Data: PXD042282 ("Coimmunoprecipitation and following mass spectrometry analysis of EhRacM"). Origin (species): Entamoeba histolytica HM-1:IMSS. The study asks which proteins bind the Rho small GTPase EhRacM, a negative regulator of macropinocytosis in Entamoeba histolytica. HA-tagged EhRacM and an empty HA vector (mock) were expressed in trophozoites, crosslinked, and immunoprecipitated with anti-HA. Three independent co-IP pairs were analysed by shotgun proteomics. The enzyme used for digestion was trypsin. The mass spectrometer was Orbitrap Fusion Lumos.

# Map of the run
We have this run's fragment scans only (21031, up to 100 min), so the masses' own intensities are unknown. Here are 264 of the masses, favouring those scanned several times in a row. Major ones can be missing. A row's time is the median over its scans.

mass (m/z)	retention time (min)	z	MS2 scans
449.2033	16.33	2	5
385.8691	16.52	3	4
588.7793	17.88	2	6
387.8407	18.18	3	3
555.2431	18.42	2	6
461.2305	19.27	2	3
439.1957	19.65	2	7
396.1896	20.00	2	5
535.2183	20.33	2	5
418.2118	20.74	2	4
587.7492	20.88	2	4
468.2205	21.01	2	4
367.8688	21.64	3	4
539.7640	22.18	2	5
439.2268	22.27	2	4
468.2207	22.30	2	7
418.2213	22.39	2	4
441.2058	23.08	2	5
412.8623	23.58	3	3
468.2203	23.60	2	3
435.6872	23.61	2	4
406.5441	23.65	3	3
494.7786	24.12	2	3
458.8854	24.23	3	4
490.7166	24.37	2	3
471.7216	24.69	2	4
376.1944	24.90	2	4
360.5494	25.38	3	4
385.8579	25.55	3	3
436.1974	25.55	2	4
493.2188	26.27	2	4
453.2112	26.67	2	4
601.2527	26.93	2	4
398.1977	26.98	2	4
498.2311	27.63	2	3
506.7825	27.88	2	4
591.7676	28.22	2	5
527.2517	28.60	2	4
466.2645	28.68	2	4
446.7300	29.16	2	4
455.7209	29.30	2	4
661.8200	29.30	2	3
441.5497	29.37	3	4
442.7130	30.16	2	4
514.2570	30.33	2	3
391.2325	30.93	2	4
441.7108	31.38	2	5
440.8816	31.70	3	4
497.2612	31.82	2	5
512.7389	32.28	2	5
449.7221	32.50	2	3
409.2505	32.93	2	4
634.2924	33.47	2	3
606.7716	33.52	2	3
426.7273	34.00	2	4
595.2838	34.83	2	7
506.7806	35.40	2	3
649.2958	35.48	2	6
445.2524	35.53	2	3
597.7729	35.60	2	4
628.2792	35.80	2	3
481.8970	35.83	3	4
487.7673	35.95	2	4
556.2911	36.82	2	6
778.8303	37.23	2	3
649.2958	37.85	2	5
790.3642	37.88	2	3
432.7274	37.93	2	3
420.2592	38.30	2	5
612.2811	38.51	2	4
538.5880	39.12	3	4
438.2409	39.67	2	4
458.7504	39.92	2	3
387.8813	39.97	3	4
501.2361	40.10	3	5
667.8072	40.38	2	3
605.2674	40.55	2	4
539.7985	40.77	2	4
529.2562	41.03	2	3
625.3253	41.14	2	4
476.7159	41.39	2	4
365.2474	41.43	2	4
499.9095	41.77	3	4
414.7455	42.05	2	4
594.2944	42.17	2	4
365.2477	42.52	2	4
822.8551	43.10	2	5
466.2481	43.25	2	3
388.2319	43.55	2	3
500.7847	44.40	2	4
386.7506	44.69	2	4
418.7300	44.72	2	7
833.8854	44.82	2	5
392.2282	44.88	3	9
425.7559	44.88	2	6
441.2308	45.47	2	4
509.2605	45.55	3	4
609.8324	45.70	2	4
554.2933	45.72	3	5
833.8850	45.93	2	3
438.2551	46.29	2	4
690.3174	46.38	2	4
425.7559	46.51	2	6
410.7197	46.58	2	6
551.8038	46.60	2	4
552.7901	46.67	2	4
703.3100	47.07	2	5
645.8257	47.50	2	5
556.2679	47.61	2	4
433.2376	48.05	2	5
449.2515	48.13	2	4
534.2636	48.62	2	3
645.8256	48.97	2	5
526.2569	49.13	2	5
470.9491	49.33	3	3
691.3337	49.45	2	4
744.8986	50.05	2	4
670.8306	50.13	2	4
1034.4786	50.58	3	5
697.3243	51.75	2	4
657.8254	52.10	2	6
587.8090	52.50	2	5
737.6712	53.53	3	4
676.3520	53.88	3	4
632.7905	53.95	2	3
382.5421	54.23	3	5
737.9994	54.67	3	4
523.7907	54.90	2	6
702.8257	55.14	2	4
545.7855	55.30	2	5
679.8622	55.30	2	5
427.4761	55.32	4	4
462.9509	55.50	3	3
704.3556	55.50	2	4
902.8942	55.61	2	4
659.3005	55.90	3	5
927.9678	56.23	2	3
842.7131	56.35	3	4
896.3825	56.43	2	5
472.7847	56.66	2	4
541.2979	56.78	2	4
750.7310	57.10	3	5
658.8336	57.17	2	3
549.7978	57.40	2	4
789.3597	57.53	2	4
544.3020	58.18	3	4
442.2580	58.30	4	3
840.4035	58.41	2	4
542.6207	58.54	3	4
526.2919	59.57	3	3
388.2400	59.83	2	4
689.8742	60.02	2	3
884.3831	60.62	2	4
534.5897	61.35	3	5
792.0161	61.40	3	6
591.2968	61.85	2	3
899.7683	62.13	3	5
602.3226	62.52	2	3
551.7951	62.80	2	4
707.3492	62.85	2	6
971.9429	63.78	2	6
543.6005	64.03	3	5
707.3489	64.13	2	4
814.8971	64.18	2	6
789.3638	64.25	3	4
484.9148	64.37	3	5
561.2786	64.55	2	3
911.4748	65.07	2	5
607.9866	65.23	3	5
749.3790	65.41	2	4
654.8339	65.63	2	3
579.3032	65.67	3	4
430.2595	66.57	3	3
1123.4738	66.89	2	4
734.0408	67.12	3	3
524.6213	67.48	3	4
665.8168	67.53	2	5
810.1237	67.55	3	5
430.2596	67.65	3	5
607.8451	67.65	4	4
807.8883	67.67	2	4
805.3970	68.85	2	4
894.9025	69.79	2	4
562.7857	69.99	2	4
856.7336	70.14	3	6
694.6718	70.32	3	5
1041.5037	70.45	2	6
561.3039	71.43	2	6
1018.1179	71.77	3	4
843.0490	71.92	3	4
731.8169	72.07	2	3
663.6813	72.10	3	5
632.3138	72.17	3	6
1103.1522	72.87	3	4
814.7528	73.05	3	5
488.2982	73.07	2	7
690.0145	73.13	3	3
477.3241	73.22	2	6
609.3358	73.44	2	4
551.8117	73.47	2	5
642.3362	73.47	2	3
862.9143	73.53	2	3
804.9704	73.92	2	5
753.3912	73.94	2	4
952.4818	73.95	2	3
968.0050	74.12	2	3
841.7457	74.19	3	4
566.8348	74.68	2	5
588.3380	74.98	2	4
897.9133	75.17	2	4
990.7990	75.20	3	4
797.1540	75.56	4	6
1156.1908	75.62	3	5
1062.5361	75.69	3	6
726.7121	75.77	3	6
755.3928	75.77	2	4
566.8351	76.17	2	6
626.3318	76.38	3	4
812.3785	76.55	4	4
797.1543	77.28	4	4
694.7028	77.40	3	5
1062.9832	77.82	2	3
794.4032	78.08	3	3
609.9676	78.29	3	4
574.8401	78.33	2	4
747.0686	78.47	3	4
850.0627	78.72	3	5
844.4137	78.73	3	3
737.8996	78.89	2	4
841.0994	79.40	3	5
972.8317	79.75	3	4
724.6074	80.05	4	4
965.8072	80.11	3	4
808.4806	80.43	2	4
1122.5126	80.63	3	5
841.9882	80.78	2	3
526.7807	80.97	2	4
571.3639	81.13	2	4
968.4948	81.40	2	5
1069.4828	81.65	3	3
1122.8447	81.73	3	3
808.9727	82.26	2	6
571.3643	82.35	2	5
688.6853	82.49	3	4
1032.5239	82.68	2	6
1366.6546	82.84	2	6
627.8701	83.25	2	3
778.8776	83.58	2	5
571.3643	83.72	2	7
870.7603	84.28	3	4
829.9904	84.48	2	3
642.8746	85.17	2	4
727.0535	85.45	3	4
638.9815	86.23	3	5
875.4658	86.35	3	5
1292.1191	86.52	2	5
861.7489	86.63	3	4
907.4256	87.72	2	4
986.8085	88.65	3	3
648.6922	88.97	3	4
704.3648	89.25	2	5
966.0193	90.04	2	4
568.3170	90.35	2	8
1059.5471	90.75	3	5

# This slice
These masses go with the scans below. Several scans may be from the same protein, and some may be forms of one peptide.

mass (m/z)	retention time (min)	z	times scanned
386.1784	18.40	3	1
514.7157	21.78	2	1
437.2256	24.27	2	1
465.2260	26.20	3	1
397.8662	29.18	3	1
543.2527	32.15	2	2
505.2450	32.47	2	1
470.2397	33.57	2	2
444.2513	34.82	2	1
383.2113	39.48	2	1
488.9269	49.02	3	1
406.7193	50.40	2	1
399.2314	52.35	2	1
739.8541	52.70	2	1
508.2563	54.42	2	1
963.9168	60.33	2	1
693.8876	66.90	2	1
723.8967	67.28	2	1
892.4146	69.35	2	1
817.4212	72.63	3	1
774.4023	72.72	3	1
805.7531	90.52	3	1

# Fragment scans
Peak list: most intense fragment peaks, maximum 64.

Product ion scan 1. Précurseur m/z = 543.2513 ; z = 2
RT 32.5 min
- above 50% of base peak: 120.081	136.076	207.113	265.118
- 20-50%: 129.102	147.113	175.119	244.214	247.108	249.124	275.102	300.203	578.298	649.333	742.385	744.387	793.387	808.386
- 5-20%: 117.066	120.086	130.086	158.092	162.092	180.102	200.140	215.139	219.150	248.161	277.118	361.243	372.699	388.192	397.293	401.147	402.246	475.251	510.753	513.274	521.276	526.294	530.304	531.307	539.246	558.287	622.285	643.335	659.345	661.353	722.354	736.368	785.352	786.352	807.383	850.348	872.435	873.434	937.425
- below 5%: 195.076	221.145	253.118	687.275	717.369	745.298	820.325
Annotated peaks: 147.11 y1 | 248.16 y2 | 361.24 y3 | 521.28 y4 | 578.30 y5 | 649.33 y6 | 736.37 y7 | 793.39 y8 | 129.10 y1-H2O | 130.09 y1-NH3 | 388.19 y8-H2O^2 | 275.10 b2-H2O | 820.33 b8-H2O | 265.12 a2 | 136.08 Imm-Y
Putative IDs:
  EYGSAGC(+57.02)LTK | 0.99

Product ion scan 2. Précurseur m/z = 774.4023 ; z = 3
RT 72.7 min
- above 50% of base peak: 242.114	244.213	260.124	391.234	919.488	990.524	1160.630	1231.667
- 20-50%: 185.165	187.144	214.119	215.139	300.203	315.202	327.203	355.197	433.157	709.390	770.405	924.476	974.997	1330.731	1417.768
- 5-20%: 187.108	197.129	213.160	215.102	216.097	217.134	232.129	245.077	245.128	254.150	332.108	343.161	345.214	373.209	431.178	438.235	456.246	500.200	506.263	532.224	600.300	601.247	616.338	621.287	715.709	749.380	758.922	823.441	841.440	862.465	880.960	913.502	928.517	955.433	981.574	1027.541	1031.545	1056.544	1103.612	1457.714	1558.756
Annotated peaks: 391.23 y3 | 506.26 y4 | 621.29 y5 | 749.38 y6 | 862.47 y7 | 919.49 y8 | 990.52 y9 | 1103.61 y10 | 1160.63 y11 | 1231.67 y12 | 616.34 y12^2 | 1330.73 y13 | 1417.77 y14 | 709.39 y14^2 | 758.92 y15^2 | 823.44 y16^2 | 880.96 y17^2 | 924.48 y18^2 | 975.00 y19^2 | 1031.55 y20^2 | 260.12 b3 | 373.21 b4 | 242.11 b3-H2O | 355.20 b4-H2O | 456.25 b5-H2O | 232.13 a3 | 345.21 a4 | 187.11 VS internal | 187.14 TL-CO internal | 197.13 TL-H2O internal | 215.14 TL internal | 217.13 PF-CO internal | 245.08 DE internal | 245.13 PF internal | 332.11 SDE internal | 431.18 SDEV internal | 433.16 TSDE internal
Putative IDs:
  TGTLTSDEVSVAGIAGLKDDPFK | 0.99

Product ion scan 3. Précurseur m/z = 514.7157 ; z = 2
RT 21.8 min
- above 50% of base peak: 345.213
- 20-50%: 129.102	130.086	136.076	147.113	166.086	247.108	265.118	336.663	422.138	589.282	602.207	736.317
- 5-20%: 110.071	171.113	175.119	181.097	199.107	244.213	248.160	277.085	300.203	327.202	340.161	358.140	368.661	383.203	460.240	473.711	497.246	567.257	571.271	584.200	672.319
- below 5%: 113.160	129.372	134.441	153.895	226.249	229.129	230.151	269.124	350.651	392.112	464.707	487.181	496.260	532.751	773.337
Annotated peaks: 147.11 y1 | 248.16 y2 | 345.21 y3 | 460.24 y4 | 589.28 y5 | 736.32 y6 | 368.66 y6^2 | 129.10 y1-H2O | 130.09 y1-NH3 | 230.15 y2-H2O | 327.20 y3-H2O | 571.27 y5-H2O | 672.32 y6-CH4SO | 336.66 y6-CH4SO^2 | 422.14 b3-H2O | 265.12 a2 | 171.11 PT-CO internal | 181.10 PT-H2O internal | 199.11 PT internal | 277.09 M(+15.99)E internal | 392.11 M(+15.99)ED internal | 136.08 Imm-Y
Putative IDs:
  EYM(+15.99)EDPTK | 0.99

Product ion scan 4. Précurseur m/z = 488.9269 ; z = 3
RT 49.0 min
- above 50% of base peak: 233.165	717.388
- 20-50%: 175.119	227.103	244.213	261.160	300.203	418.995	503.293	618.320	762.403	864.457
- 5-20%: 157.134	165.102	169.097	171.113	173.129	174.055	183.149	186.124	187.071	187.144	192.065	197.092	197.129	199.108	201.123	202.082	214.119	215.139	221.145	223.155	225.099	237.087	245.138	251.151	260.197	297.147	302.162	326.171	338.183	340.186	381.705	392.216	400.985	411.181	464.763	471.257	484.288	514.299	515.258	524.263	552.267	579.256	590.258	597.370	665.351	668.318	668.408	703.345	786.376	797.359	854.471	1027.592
Annotated peaks: 260.20 y2 | 484.29 y4 | 597.37 y5 | 668.41 y6 | 854.47 y8 | 471.26 y9^2 | 251.15 b2 | 411.18 b3 | 524.26 b4 | 668.32 b6 | 797.36 b7 | 297.15 b5-H2O^2 | 223.16 a2
Putative IDs:
  HIC(+57.02)LSGEALSHIK | 0.99
Likely also present: IFVDNTIR, charge 2, m/z 489.28; its peaks: 175.12 y1 | 261.16 b2 | 503.29 y4 | 618.32 y5 | 717.39 y6 | 864.46 y7

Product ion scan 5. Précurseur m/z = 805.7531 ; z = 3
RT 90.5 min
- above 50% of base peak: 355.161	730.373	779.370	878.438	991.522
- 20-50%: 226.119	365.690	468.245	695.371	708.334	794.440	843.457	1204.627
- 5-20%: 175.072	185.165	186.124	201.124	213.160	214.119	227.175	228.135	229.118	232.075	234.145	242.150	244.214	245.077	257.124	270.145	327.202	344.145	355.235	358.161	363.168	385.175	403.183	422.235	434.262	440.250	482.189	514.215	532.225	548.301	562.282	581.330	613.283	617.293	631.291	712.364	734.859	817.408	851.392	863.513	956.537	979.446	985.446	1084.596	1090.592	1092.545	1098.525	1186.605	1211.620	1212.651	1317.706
Annotated peaks: 234.15 y2 | 434.26 y4 | 548.30 y5 | 708.33 y6 | 779.37 y7 | 878.44 y8 | 991.52 y9 | 1090.59 y10 | 1204.63 y11 | 1317.71 y12 | 175.07 b2 | 403.18 b4 | 532.23 b5 | 631.29 b6 | 985.45 b9 | 1098.53 b10 | 1211.62 b11 | 1186.61 y11-H2O | 270.15 b3-H2O | 385.18 b4-H2O | 514.22 b5-H2O | 613.28 b6-H2O | 185.17 VI-CO internal | 186.12 NV-CO internal | 201.12 SI internal | 213.16 VI internal | 214.12 NV internal | 226.12 PQ internal | 227.18 II internal | 228.14 IN internal | 229.12 ID internal | 232.08 AC(+57.02) internal | 245.08 DE internal | 327.20 INV internal | 344.15 DEV internal | 355.16 PQE internal | 358.16 IDE internal | 468.25 PQEI internal | 581.33 PQEII internal | 695.37 PQEIIN internal
Putative IDs:
  SSIDEVPQEIINVIVAC(+57.02)NSLSK | 0.99

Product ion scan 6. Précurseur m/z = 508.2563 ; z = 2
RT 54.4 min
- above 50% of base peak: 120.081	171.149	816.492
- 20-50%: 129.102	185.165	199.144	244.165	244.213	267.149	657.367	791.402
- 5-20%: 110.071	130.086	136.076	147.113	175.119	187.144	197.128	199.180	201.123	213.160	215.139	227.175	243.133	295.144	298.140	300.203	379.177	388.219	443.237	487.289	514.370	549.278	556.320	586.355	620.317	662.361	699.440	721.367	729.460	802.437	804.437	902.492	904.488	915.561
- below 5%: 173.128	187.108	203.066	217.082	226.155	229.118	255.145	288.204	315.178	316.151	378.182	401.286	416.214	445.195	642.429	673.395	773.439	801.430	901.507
Annotated peaks: 175.12 y1 | 379.18 y3 | 620.32 y5 | 721.37 y6 | 295.14 b2 | 315.18 y3-CH4SO | 443.24 y4-CH4SO | 556.32 y5-CH4SO | 657.37 y6-CH4SO | 804.44 y7-CH4SO | 378.18 b3-H2O | 267.15 a2 | 120.08 Imm-F
Putative IDs:
  FFTLQGM(+15.99)R | 0.55

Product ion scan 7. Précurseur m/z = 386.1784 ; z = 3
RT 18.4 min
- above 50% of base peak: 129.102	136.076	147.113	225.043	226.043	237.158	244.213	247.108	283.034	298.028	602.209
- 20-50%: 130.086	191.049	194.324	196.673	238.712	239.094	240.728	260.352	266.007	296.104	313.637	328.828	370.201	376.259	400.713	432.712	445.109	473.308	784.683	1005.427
Against scan 3, this peptide measures about 128.10 Da heavier. The peaks in common include that scan's y1. Moved by the same mass, divided by the ion's charge: scan 3's y2 to 376.26 (y3 here), y3 to 473.31 (y4 here), y6^2 to 432.71 (y7^2 here).
Annotated peaks: 147.11 y1 | 376.26 y3 | 473.31 y4 | 237.16 y4^2 | 432.71 y7^2 | 129.10 y1-H2O | 130.09 y1-NH3 | 400.71 y7-CH4SO^2 | 136.08 Imm-Y
Putative IDs:
  EYM(+15.99)EDPTKK | 0.80

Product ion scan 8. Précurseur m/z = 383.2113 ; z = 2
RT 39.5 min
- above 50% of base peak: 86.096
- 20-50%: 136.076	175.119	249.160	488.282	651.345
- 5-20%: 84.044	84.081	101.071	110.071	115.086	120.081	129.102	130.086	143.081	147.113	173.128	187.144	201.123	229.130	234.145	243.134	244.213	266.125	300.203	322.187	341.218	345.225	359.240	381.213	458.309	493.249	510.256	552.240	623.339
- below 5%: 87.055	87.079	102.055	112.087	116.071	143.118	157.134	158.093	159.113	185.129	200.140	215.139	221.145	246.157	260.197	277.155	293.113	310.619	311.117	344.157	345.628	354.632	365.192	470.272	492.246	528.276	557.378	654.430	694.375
Annotated peaks: 147.11 y1 | 234.15 y2 | 381.21 y3 | 510.26 y4 | 623.34 y5 | 694.38 y6 | 143.08 b2 | 129.10 y1-H2O | 130.09 y1-NH3 | 492.25 y4-H2O | 115.09 a2 | 84.04 Imm-E-H2O | 84.08 Imm-K-NH3 | 86.10 Imm-L/I | 102.06 Imm-E | 120.08 Imm-F
Putative IDs:
  AALEFSK | 0.99
Likely also present: VQHQPVLGLR, charge 3, m/z 382.90; its peaks: 175.12 y1 | 345.23 y3 | 365.19 b3 | 458.31 y4 | 493.25 b4 | 557.38 y5 | 654.43 y6

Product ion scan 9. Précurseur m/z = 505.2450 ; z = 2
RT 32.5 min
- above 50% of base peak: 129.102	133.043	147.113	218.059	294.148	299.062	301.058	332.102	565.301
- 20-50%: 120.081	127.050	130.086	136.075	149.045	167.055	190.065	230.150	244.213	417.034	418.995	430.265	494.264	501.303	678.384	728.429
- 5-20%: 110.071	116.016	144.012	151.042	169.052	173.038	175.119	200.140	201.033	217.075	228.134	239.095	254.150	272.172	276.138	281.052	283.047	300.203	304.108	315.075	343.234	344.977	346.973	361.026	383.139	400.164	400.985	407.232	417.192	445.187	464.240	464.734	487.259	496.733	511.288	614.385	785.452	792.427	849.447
Annotated peaks: 147.11 y1 | 294.15 y2 | 407.23 y3 | 494.26 y4 | 565.30 y5 | 678.38 y6 | 792.43 y7 | 849.45 y8 | 218.06 b2 | 332.10 b3 | 445.19 b4 | 129.10 y1-H2O | 130.09 y1-NH3 | 230.15 y2-CH4SO | 276.14 y2-H2O | 343.23 y3-CH4SO | 430.27 y4-CH4SO | 501.30 y5-CH4SO | 614.39 y6-CH4SO | 728.43 y7-CH4SO | 785.45 y8-CH4SO | 315.08 b3-NH3 | 133.04 a1 | 190.07 a2 | 304.11 a3 | 417.19 a4 | 496.73 precursor-NH3^2 | 200.14 NI-CO internal | 228.13 NI internal
Putative IDs:
  C(+57.02)GNIASIM(+15.99)K | 0.99

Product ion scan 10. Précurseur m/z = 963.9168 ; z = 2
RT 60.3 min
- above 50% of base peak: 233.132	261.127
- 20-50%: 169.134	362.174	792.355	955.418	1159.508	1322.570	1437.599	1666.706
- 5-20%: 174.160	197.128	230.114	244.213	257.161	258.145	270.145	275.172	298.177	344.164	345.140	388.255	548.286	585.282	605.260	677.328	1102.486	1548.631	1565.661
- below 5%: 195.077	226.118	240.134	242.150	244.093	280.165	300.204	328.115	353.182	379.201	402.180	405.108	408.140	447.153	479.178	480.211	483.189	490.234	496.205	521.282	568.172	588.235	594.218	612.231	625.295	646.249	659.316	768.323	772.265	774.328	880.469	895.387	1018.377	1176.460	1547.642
Annotated peaks: 275.17 y2 | 388.26 y3 | 548.29 y4 | 677.33 y5 | 792.36 y6 | 955.42 y7 | 1102.49 y8 | 1159.51 y9 | 1322.57 y10 | 1437.60 y11 | 1565.66 y12 | 1666.71 y13 | 261.13 b2 | 362.17 b3 | 490.23 b4 | 605.26 b5 | 768.32 b6 | 257.16 y2-H2O | 258.15 y2-NH3 | 659.32 y5-H2O | 1547.64 y12-H2O | 1548.63 y12-NH3 | 774.33 y12-H2O^2 | 197.13 b2-CH4SO | 298.18 b3-CH4SO | 344.16 b3-H2O | 588.24 b5-NH3 | 233.13 a2 | 230.11 TQ internal | 242.15 IQ internal | 244.09 QD internal | 345.14 TQD internal | 402.18 C(+57.02)IQ internal | 405.11 DEC(+57.02) internal | 408.14 YDE internal | 483.19 DYGF internal | 568.17 YDEC(+57.02) internal
Putative IDs:
  M(+15.99)ITQDYGFYDEC(+57.02)IQK | 0.99

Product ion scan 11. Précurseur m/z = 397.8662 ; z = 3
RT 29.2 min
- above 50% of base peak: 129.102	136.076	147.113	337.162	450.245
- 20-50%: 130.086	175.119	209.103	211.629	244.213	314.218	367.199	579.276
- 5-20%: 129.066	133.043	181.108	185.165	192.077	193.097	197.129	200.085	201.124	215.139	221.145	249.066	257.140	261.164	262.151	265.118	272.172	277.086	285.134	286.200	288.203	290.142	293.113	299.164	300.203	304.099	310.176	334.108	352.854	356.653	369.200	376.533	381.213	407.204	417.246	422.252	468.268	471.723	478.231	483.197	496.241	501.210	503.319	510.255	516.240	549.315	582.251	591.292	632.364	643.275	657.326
Annotated peaks: 147.11 y1 | 310.18 y2 | 367.20 y3 | 496.24 y4 | 643.28 y5 | 209.10 b2 | 337.16 b3 | 450.25 b4 | 549.32 b5 | 129.10 y1-H2O | 130.09 y1-NH3 | 478.23 y4-H2O | 579.28 y5-CH4SO | 181.11 a2 | 422.25 a4 | 376.53 precursor-CH4SO^3 | 334.11 M(+15.99)EG internal | 136.08 Imm-Y
Putative IDs:
  AHQLVM(+15.99)EGYK | 0.99

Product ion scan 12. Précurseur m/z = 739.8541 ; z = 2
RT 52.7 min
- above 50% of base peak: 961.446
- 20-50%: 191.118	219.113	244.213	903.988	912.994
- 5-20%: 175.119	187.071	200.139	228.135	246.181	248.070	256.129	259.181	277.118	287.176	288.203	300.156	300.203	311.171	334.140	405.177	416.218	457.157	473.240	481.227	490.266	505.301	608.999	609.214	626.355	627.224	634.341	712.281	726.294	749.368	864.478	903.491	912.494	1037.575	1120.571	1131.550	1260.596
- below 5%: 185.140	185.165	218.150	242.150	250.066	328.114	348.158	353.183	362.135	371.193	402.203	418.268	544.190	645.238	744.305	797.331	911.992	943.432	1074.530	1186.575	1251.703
Annotated peaks: 218.15 y2 | 418.27 y4 | 505.30 y5 | 634.34 y6 | 749.37 y7 | 961.45 y9 | 481.23 y9^2 | 1074.53 y10 | 1131.55 y11 | 1260.60 y12 | 219.11 b2 | 348.16 b3 | 405.18 b4 | 200.14 y2-H2O | 943.43 y9-H2O | 191.12 a2 | 300.16 EGL internal | 328.11 PDD internal | 334.14 FEG internal | 457.16 PDDE internal | 544.19 PDDES internal | 645.24 PDDEST internal
Putative IDs:
  AFEGLPDDESTVAK | 0.99

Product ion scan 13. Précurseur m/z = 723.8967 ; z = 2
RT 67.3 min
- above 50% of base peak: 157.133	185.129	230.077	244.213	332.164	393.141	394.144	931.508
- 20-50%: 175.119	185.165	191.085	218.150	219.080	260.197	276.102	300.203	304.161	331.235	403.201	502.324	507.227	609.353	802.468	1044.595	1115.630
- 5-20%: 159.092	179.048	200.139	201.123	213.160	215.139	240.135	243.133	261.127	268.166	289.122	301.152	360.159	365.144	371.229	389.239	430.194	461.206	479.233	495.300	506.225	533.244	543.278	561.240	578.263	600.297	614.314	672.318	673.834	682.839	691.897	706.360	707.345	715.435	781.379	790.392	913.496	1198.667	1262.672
Annotated peaks: 260.20 y2 | 389.24 y3 | 502.32 y4 | 715.44 y6 | 802.47 y7 | 931.51 y8 | 1044.60 y9 | 1115.63 y10 | 1262.67 y11 | 185.13 b2 | 332.16 b3 | 403.20 b4 | 371.23 y3-H2O | 913.50 y8-H2O | 1198.67 y11-CH4SO | 268.17 b3-CH4SO | 157.13 a2 | 691.90 precursor-CH4SO^2 | 301.15 SNV internal | 430.19 ESNV internal | 461.21 M(+15.99)ALE internal
Putative IDs:
  AIM(+15.99)ALESNVLEIK | 0.99

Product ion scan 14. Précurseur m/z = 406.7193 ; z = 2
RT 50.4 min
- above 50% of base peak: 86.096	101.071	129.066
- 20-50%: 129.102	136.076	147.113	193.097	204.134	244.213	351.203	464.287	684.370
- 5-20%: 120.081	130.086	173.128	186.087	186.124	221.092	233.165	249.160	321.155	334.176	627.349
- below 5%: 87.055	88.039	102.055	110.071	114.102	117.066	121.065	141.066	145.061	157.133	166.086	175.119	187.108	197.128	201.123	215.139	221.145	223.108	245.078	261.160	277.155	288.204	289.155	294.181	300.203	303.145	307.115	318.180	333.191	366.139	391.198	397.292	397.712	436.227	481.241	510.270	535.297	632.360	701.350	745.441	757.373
Annotated peaks: 147.11 y1 | 204.13 y2 | 351.20 y3 | 464.29 y4 | 627.35 y5 | 684.37 y6 | 129.07 b2 | 186.09 b3 | 129.10 y1-H2O | 130.09 y1-NH3 | 186.12 y2-H2O | 187.11 y2-NH3 | 333.19 y3-H2O | 334.18 y3-NH3 | 101.07 a2 | 397.71 precursor-H2O^2 | 193.10 GY-CO internal | 221.09 GY internal | 233.17 LF-CO internal | 249.16 YL-CO internal | 261.16 LF internal | 277.16 YL internal | 318.18 LFG internal | 86.10 Imm-L/I | 120.08 Imm-F | 136.08 Imm-Y
Putative IDs:
  GAGYLFGK | 0.99

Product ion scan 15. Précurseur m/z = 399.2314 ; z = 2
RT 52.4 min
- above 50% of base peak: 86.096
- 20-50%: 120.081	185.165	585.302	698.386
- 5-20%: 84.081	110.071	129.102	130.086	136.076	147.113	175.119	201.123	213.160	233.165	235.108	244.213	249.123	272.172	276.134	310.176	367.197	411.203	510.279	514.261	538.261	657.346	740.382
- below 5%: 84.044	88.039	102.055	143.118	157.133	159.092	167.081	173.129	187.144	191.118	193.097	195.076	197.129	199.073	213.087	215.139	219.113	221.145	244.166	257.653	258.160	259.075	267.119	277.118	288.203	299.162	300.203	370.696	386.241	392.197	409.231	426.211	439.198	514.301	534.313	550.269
Annotated peaks: 147.11 y1 | 310.18 y2 | 367.20 y3 | 514.26 y4 | 585.30 y5 | 698.39 y6 | 213.16 b2 | 129.10 y1-H2O | 130.09 y1-NH3 | 249.12 y4-NH3^2 | 185.17 a2 | 191.12 AF-CO internal | 219.11 AF internal | 276.13 AFG internal | 439.20 AFGY internal | 84.08 Imm-K-NH3 | 86.10 Imm-L/I | 120.08 Imm-F | 136.08 Imm-Y
Putative IDs:
  VLAFGYK | 0.99

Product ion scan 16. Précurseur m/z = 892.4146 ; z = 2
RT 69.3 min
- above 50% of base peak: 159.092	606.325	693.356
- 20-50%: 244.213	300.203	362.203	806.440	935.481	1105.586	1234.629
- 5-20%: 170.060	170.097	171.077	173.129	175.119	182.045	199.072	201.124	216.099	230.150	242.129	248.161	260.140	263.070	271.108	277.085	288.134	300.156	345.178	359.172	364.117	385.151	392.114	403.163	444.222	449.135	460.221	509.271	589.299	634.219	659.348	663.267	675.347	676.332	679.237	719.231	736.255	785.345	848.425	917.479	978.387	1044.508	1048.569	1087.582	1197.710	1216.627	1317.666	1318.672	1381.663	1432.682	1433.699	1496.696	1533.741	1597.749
Annotated peaks: 248.16 y2 | 362.20 y3 | 509.27 y4 | 606.33 y5 | 693.36 y6 | 806.44 y7 | 935.48 y8 | 1048.57 y9 | 1105.59 y10 | 1234.63 y11 | 1381.66 y12 | 1496.70 y13 | 1597.75 y14 | 288.13 b2 | 403.16 b3 | 679.24 b5 | 736.26 b6 | 978.39 b8 | 230.15 y2-H2O | 345.18 y3-NH3 | 589.30 y5-NH3 | 675.35 y6-H2O | 676.33 y6-NH3 | 917.48 y8-H2O | 1087.58 y10-H2O | 1216.63 y11-H2O | 1317.67 y12-CH4SO | 1533.74 y14-CH4SO | 385.15 b3-H2O | 785.35 b7-CH4SO | 260.14 a2 | 173.13 IS-CO internal | 201.12 IS internal | 216.10 NT internal | 263.07 DM(+15.99) internal | 277.09 M(+15.99)E internal | 300.16 EGL internal | 359.17 PFN internal | 364.12 TDM(+15.99) internal | 392.11 DM(+15.99)E internal | 449.14 DM(+15.99)EG internal | 460.22 PFNT internal | 159.09 Imm-W | 1318.67 y12-CH4SO iso1
Putative IDs:
  WTDM(+15.99)EGLEISPFNTK | 0.99

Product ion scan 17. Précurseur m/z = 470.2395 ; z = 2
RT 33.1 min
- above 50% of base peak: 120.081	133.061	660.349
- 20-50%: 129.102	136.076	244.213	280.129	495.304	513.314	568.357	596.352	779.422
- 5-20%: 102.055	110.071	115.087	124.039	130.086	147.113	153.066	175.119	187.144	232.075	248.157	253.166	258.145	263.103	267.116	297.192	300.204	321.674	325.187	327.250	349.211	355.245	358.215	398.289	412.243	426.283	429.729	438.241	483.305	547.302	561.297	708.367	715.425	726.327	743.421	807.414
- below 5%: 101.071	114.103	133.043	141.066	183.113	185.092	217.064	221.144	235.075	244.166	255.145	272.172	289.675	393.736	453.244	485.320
Annotated peaks: 133.06 y1 | 280.13 y2 | 355.25 b3 | 426.28 b4 | 513.31 b5 | 660.35 b6 | 807.41 b7 | 263.10 y2-NH3 | 495.30 b5-H2O | 248.16 b5-H2O^2 | 596.35 b6-CH4SO | 321.67 b6-H2O^2 | 743.42 b7-CH4SO | 327.25 a3 | 398.29 a4 | 485.32 a5 | 779.42 a7 | 438.24 precursor-CH4SO^2 | 217.06 SM(+15.99)-H2O internal | 235.08 SM(+15.99) internal | 258.15 VAS internal | 120.08 Imm-F
Putative IDs:
  RVVASM(+15.99)FN | 0.99

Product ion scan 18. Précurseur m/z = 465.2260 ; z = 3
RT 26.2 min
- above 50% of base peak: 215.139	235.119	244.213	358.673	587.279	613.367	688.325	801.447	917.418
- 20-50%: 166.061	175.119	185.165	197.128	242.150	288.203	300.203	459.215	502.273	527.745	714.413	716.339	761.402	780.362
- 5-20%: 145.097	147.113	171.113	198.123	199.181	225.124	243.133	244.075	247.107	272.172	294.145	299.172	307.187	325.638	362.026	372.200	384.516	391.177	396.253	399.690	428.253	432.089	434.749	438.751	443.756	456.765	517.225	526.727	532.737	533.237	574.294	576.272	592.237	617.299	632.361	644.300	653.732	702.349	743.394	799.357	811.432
Annotated peaks: 175.12 y1 | 502.27 y4 | 617.30 y5 | 780.36 y6 | 917.42 y7 | 459.22 y7^2 | 527.75 y8^2 | 576.27 y9^2 | 384.52 y9^3 | 243.13 b2 | 225.12 b2-H2O | 215.14 a2
Putative IDs:
  EIPHHYDNVNR | 0.99

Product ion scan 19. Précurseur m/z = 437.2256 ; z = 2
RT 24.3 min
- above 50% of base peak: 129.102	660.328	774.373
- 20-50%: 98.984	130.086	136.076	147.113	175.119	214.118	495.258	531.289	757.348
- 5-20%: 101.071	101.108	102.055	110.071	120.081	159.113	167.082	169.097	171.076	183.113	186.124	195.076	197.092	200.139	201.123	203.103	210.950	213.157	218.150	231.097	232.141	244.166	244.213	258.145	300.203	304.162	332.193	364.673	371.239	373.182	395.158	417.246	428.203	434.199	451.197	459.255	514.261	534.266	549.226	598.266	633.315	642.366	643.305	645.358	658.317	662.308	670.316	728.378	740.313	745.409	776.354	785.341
Annotated peaks: 175.12 y1 | 304.16 y2 | 417.25 y3 | 531.29 y4 | 660.33 y5 | 774.37 y6 | 214.12 b2 | 514.26 y4-NH3 | 643.31 y5-NH3 | 757.35 y6-NH3 | 197.09 b2-NH3 | 186.12 a2 | 102.06 Imm-E
Putative IDs:
  VNENLER | 0.99
Likely also present: VNIDSDGR, charge 2, m/z 438.21; its peaks: 232.14 y2 | 434.20 y4 | 549.23 y5 | 662.31 y6 | 776.35 y7

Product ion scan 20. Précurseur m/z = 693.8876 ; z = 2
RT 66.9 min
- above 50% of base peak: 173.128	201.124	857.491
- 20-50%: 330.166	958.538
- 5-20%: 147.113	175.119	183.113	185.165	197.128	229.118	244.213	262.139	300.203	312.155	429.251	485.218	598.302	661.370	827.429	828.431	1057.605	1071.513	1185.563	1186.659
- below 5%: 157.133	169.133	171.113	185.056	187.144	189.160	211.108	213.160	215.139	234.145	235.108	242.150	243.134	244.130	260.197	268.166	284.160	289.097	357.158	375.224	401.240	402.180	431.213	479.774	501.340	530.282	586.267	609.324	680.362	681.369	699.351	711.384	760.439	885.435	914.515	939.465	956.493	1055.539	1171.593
Annotated peaks: 147.11 y1 | 260.20 y2 | 501.34 y4 | 661.37 y5 | 760.44 y6 | 857.49 y7 | 429.25 y7^2 | 958.54 y8 | 479.77 y8^2 | 1057.61 y9 | 1186.66 y10 | 201.12 b2 | 330.17 b3 | 530.28 b5 | 183.11 b2-H2O | 312.16 b3-H2O | 609.32 b6-H2O | 173.13 a2 | 169.13 PV-CO internal | 197.13 PV internal | 211.11 EV-H2O internal | 215.14 IE-CO internal | 229.12 EV internal | 242.15 QI internal | 243.13 IE internal | 289.10 C(+57.02)Q internal | 357.16 PVC(+57.02) internal | 402.18 C(+57.02)QI internal | 485.22 PVC(+57.02)Q internal | 598.30 PVC(+57.02)QI internal | 711.38 PVC(+57.02)QIL internal
Putative IDs:
  SIEVTPVC(+57.02)QILK | 0.99

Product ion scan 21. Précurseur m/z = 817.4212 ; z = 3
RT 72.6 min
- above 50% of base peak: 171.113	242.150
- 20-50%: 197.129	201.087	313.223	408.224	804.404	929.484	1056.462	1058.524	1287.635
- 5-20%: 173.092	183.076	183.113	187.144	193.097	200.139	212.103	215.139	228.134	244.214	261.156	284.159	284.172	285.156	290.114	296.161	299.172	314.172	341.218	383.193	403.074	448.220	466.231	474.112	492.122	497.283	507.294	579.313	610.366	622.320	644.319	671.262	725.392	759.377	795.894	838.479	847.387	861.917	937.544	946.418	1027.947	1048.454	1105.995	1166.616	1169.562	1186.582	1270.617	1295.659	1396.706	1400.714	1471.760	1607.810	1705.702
Annotated peaks: 284.17 y2 | 497.28 y4 | 610.37 y5 | 725.39 y6 | 838.48 y7 | 937.54 y8 | 1166.62 y10 | 1295.66 y11 | 1396.71 y12 | 1607.81 y14 | 804.40 y14^2 | 861.92 y15^2 | 201.09 b2 | 314.17 b3 | 795.89 y14-NH3^2 | 183.08 b2-H2O | 296.16 b3-H2O | 383.19 b4-H2O | 173.09 a2 | 671.26 PNTEND internal
Putative IDs:
  EALSTIIDPNTENDVLDLNVHK | 0.99

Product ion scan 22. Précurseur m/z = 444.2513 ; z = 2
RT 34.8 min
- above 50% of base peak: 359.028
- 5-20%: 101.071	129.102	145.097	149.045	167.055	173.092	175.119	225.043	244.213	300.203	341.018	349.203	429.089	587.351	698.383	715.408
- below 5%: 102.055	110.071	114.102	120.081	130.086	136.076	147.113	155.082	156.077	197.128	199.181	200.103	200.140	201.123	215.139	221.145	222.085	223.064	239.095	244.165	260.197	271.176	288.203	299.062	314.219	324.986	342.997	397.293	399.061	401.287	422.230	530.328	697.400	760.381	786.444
Annotated peaks: 175.12 y1 | 288.20 y2 | 401.29 y3 | 530.33 y4 | 587.35 y5 | 715.41 y6 | 786.44 y7 | 173.09 b2 | 271.18 y2-NH3 | 697.40 y6-H2O | 698.38 y6-NH3 | 349.20 y6-H2O^2 | 155.08 b2-H2O | 145.10 a2 | 101.07 Imm-Q | 102.06 Imm-E
Putative IDs:
  TAQGELLR | 0.99

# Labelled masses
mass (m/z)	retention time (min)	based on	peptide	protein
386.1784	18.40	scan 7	EYM(+15.99)EDPTKK (uncertain)	Ankyrin repeat protein, putative (C4M021), if the peptide is right
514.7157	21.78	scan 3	EYM(+15.99)EDPTK	Ankyrin repeat protein, putative (C4M021)
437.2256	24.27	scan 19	VNENLER	Serine/threonine-protein phosphatase (C4LY80)
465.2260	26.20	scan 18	EIPHHYDNVNR	Cation-transporting P-typeATPase, putative (C4LZY3)
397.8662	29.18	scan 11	AHQLVM(+15.99)EGYK	Serine/threonine-protein phosphatase (C4LY80)
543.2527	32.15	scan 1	EYGSAGC(+57.02)LTK	Cation-transporting P-typeATPase, putative (C4LZY3)
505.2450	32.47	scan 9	C(+57.02)GNIASIM(+15.99)K	Serine/threonine-protein phosphatase (C4LY80)
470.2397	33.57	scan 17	RVVASM(+15.99)FN	Serine/threonine-protein phosphatase (C4LY80)
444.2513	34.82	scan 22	TAQGELLR	Cation-transporting P-typeATPase, putative (C4LZY3)
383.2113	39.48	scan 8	AALEFSK	Cation-transporting P-typeATPase, putative (C4LZY3)
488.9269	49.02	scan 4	HIC(+57.02)LSGEALSHIK	Cation-transporting P-typeATPase, putative (C4LZY3)
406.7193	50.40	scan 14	GAGYLFGK	Serine/threonine-protein phosphatase (C4LY80)
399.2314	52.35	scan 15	VLAFGYK	Cation-transporting P-typeATPase, putative (C4LZY3)
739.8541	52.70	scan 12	AFEGLPDDESTVAK	Cation-transporting P-typeATPase, putative (C4LZY3)
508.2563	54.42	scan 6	FFTLQGM(+15.99)R (uncertain)	Cation-transporting P-typeATPase, putative (C4LZY3), if the peptide is right
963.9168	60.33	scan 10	M(+15.99)ITQDYGFYDEC(+57.02)IQK	Serine/threonine-protein phosphatase (C4LY80)
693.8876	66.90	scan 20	SIEVTPVC(+57.02)QILK	Cation-transporting P-typeATPase, putative (C4LZY3)
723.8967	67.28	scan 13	AIM(+15.99)ALESNVLEIK	Serine/threonine-protein phosphatase (C4LY80)
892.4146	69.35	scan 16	WTDM(+15.99)EGLEISPFNTK	Cation-transporting P-typeATPase, putative (C4LZY3)
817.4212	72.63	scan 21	EALSTIIDPNTENDVLDLNVHK	Cation-transporting P-typeATPase, putative (C4LZY3)
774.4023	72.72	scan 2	TGTLTSDEVSVAGIAGLKDDPFK	Cation-transporting P-typeATPase, putative (C4LZY3)
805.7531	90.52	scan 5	SSIDEVPQEIINVIVAC(+57.02)NSLSK	Cation-transporting P-typeATPase, putative (C4LZY3)

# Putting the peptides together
- Scans 1, 2, 4, 5, 8, 12, 15, 16, 18, 20, 21 and 22: 12 peptides of Cation-transporting P-typeATPase, putative (EHI_065670, C4LZY3). These scans cover residues 139-148, 295-316, 343-350, 456-478, 481-502, 516-522, 589-599, 608-614, 700-714, 724-736, 857-870 and 884-895 of its 1118 residues. Scan 6 may belong here too.
- Scans 9, 10, 11, 13, 14, 17 and 19: 7 peptides of Serine/threonine-protein phosphatase (EHI_051890, C4LY80). These scans cover residues 30-42, 115-129, 210-217, 235-244, 264-279 and 297-304 of its 304 residues.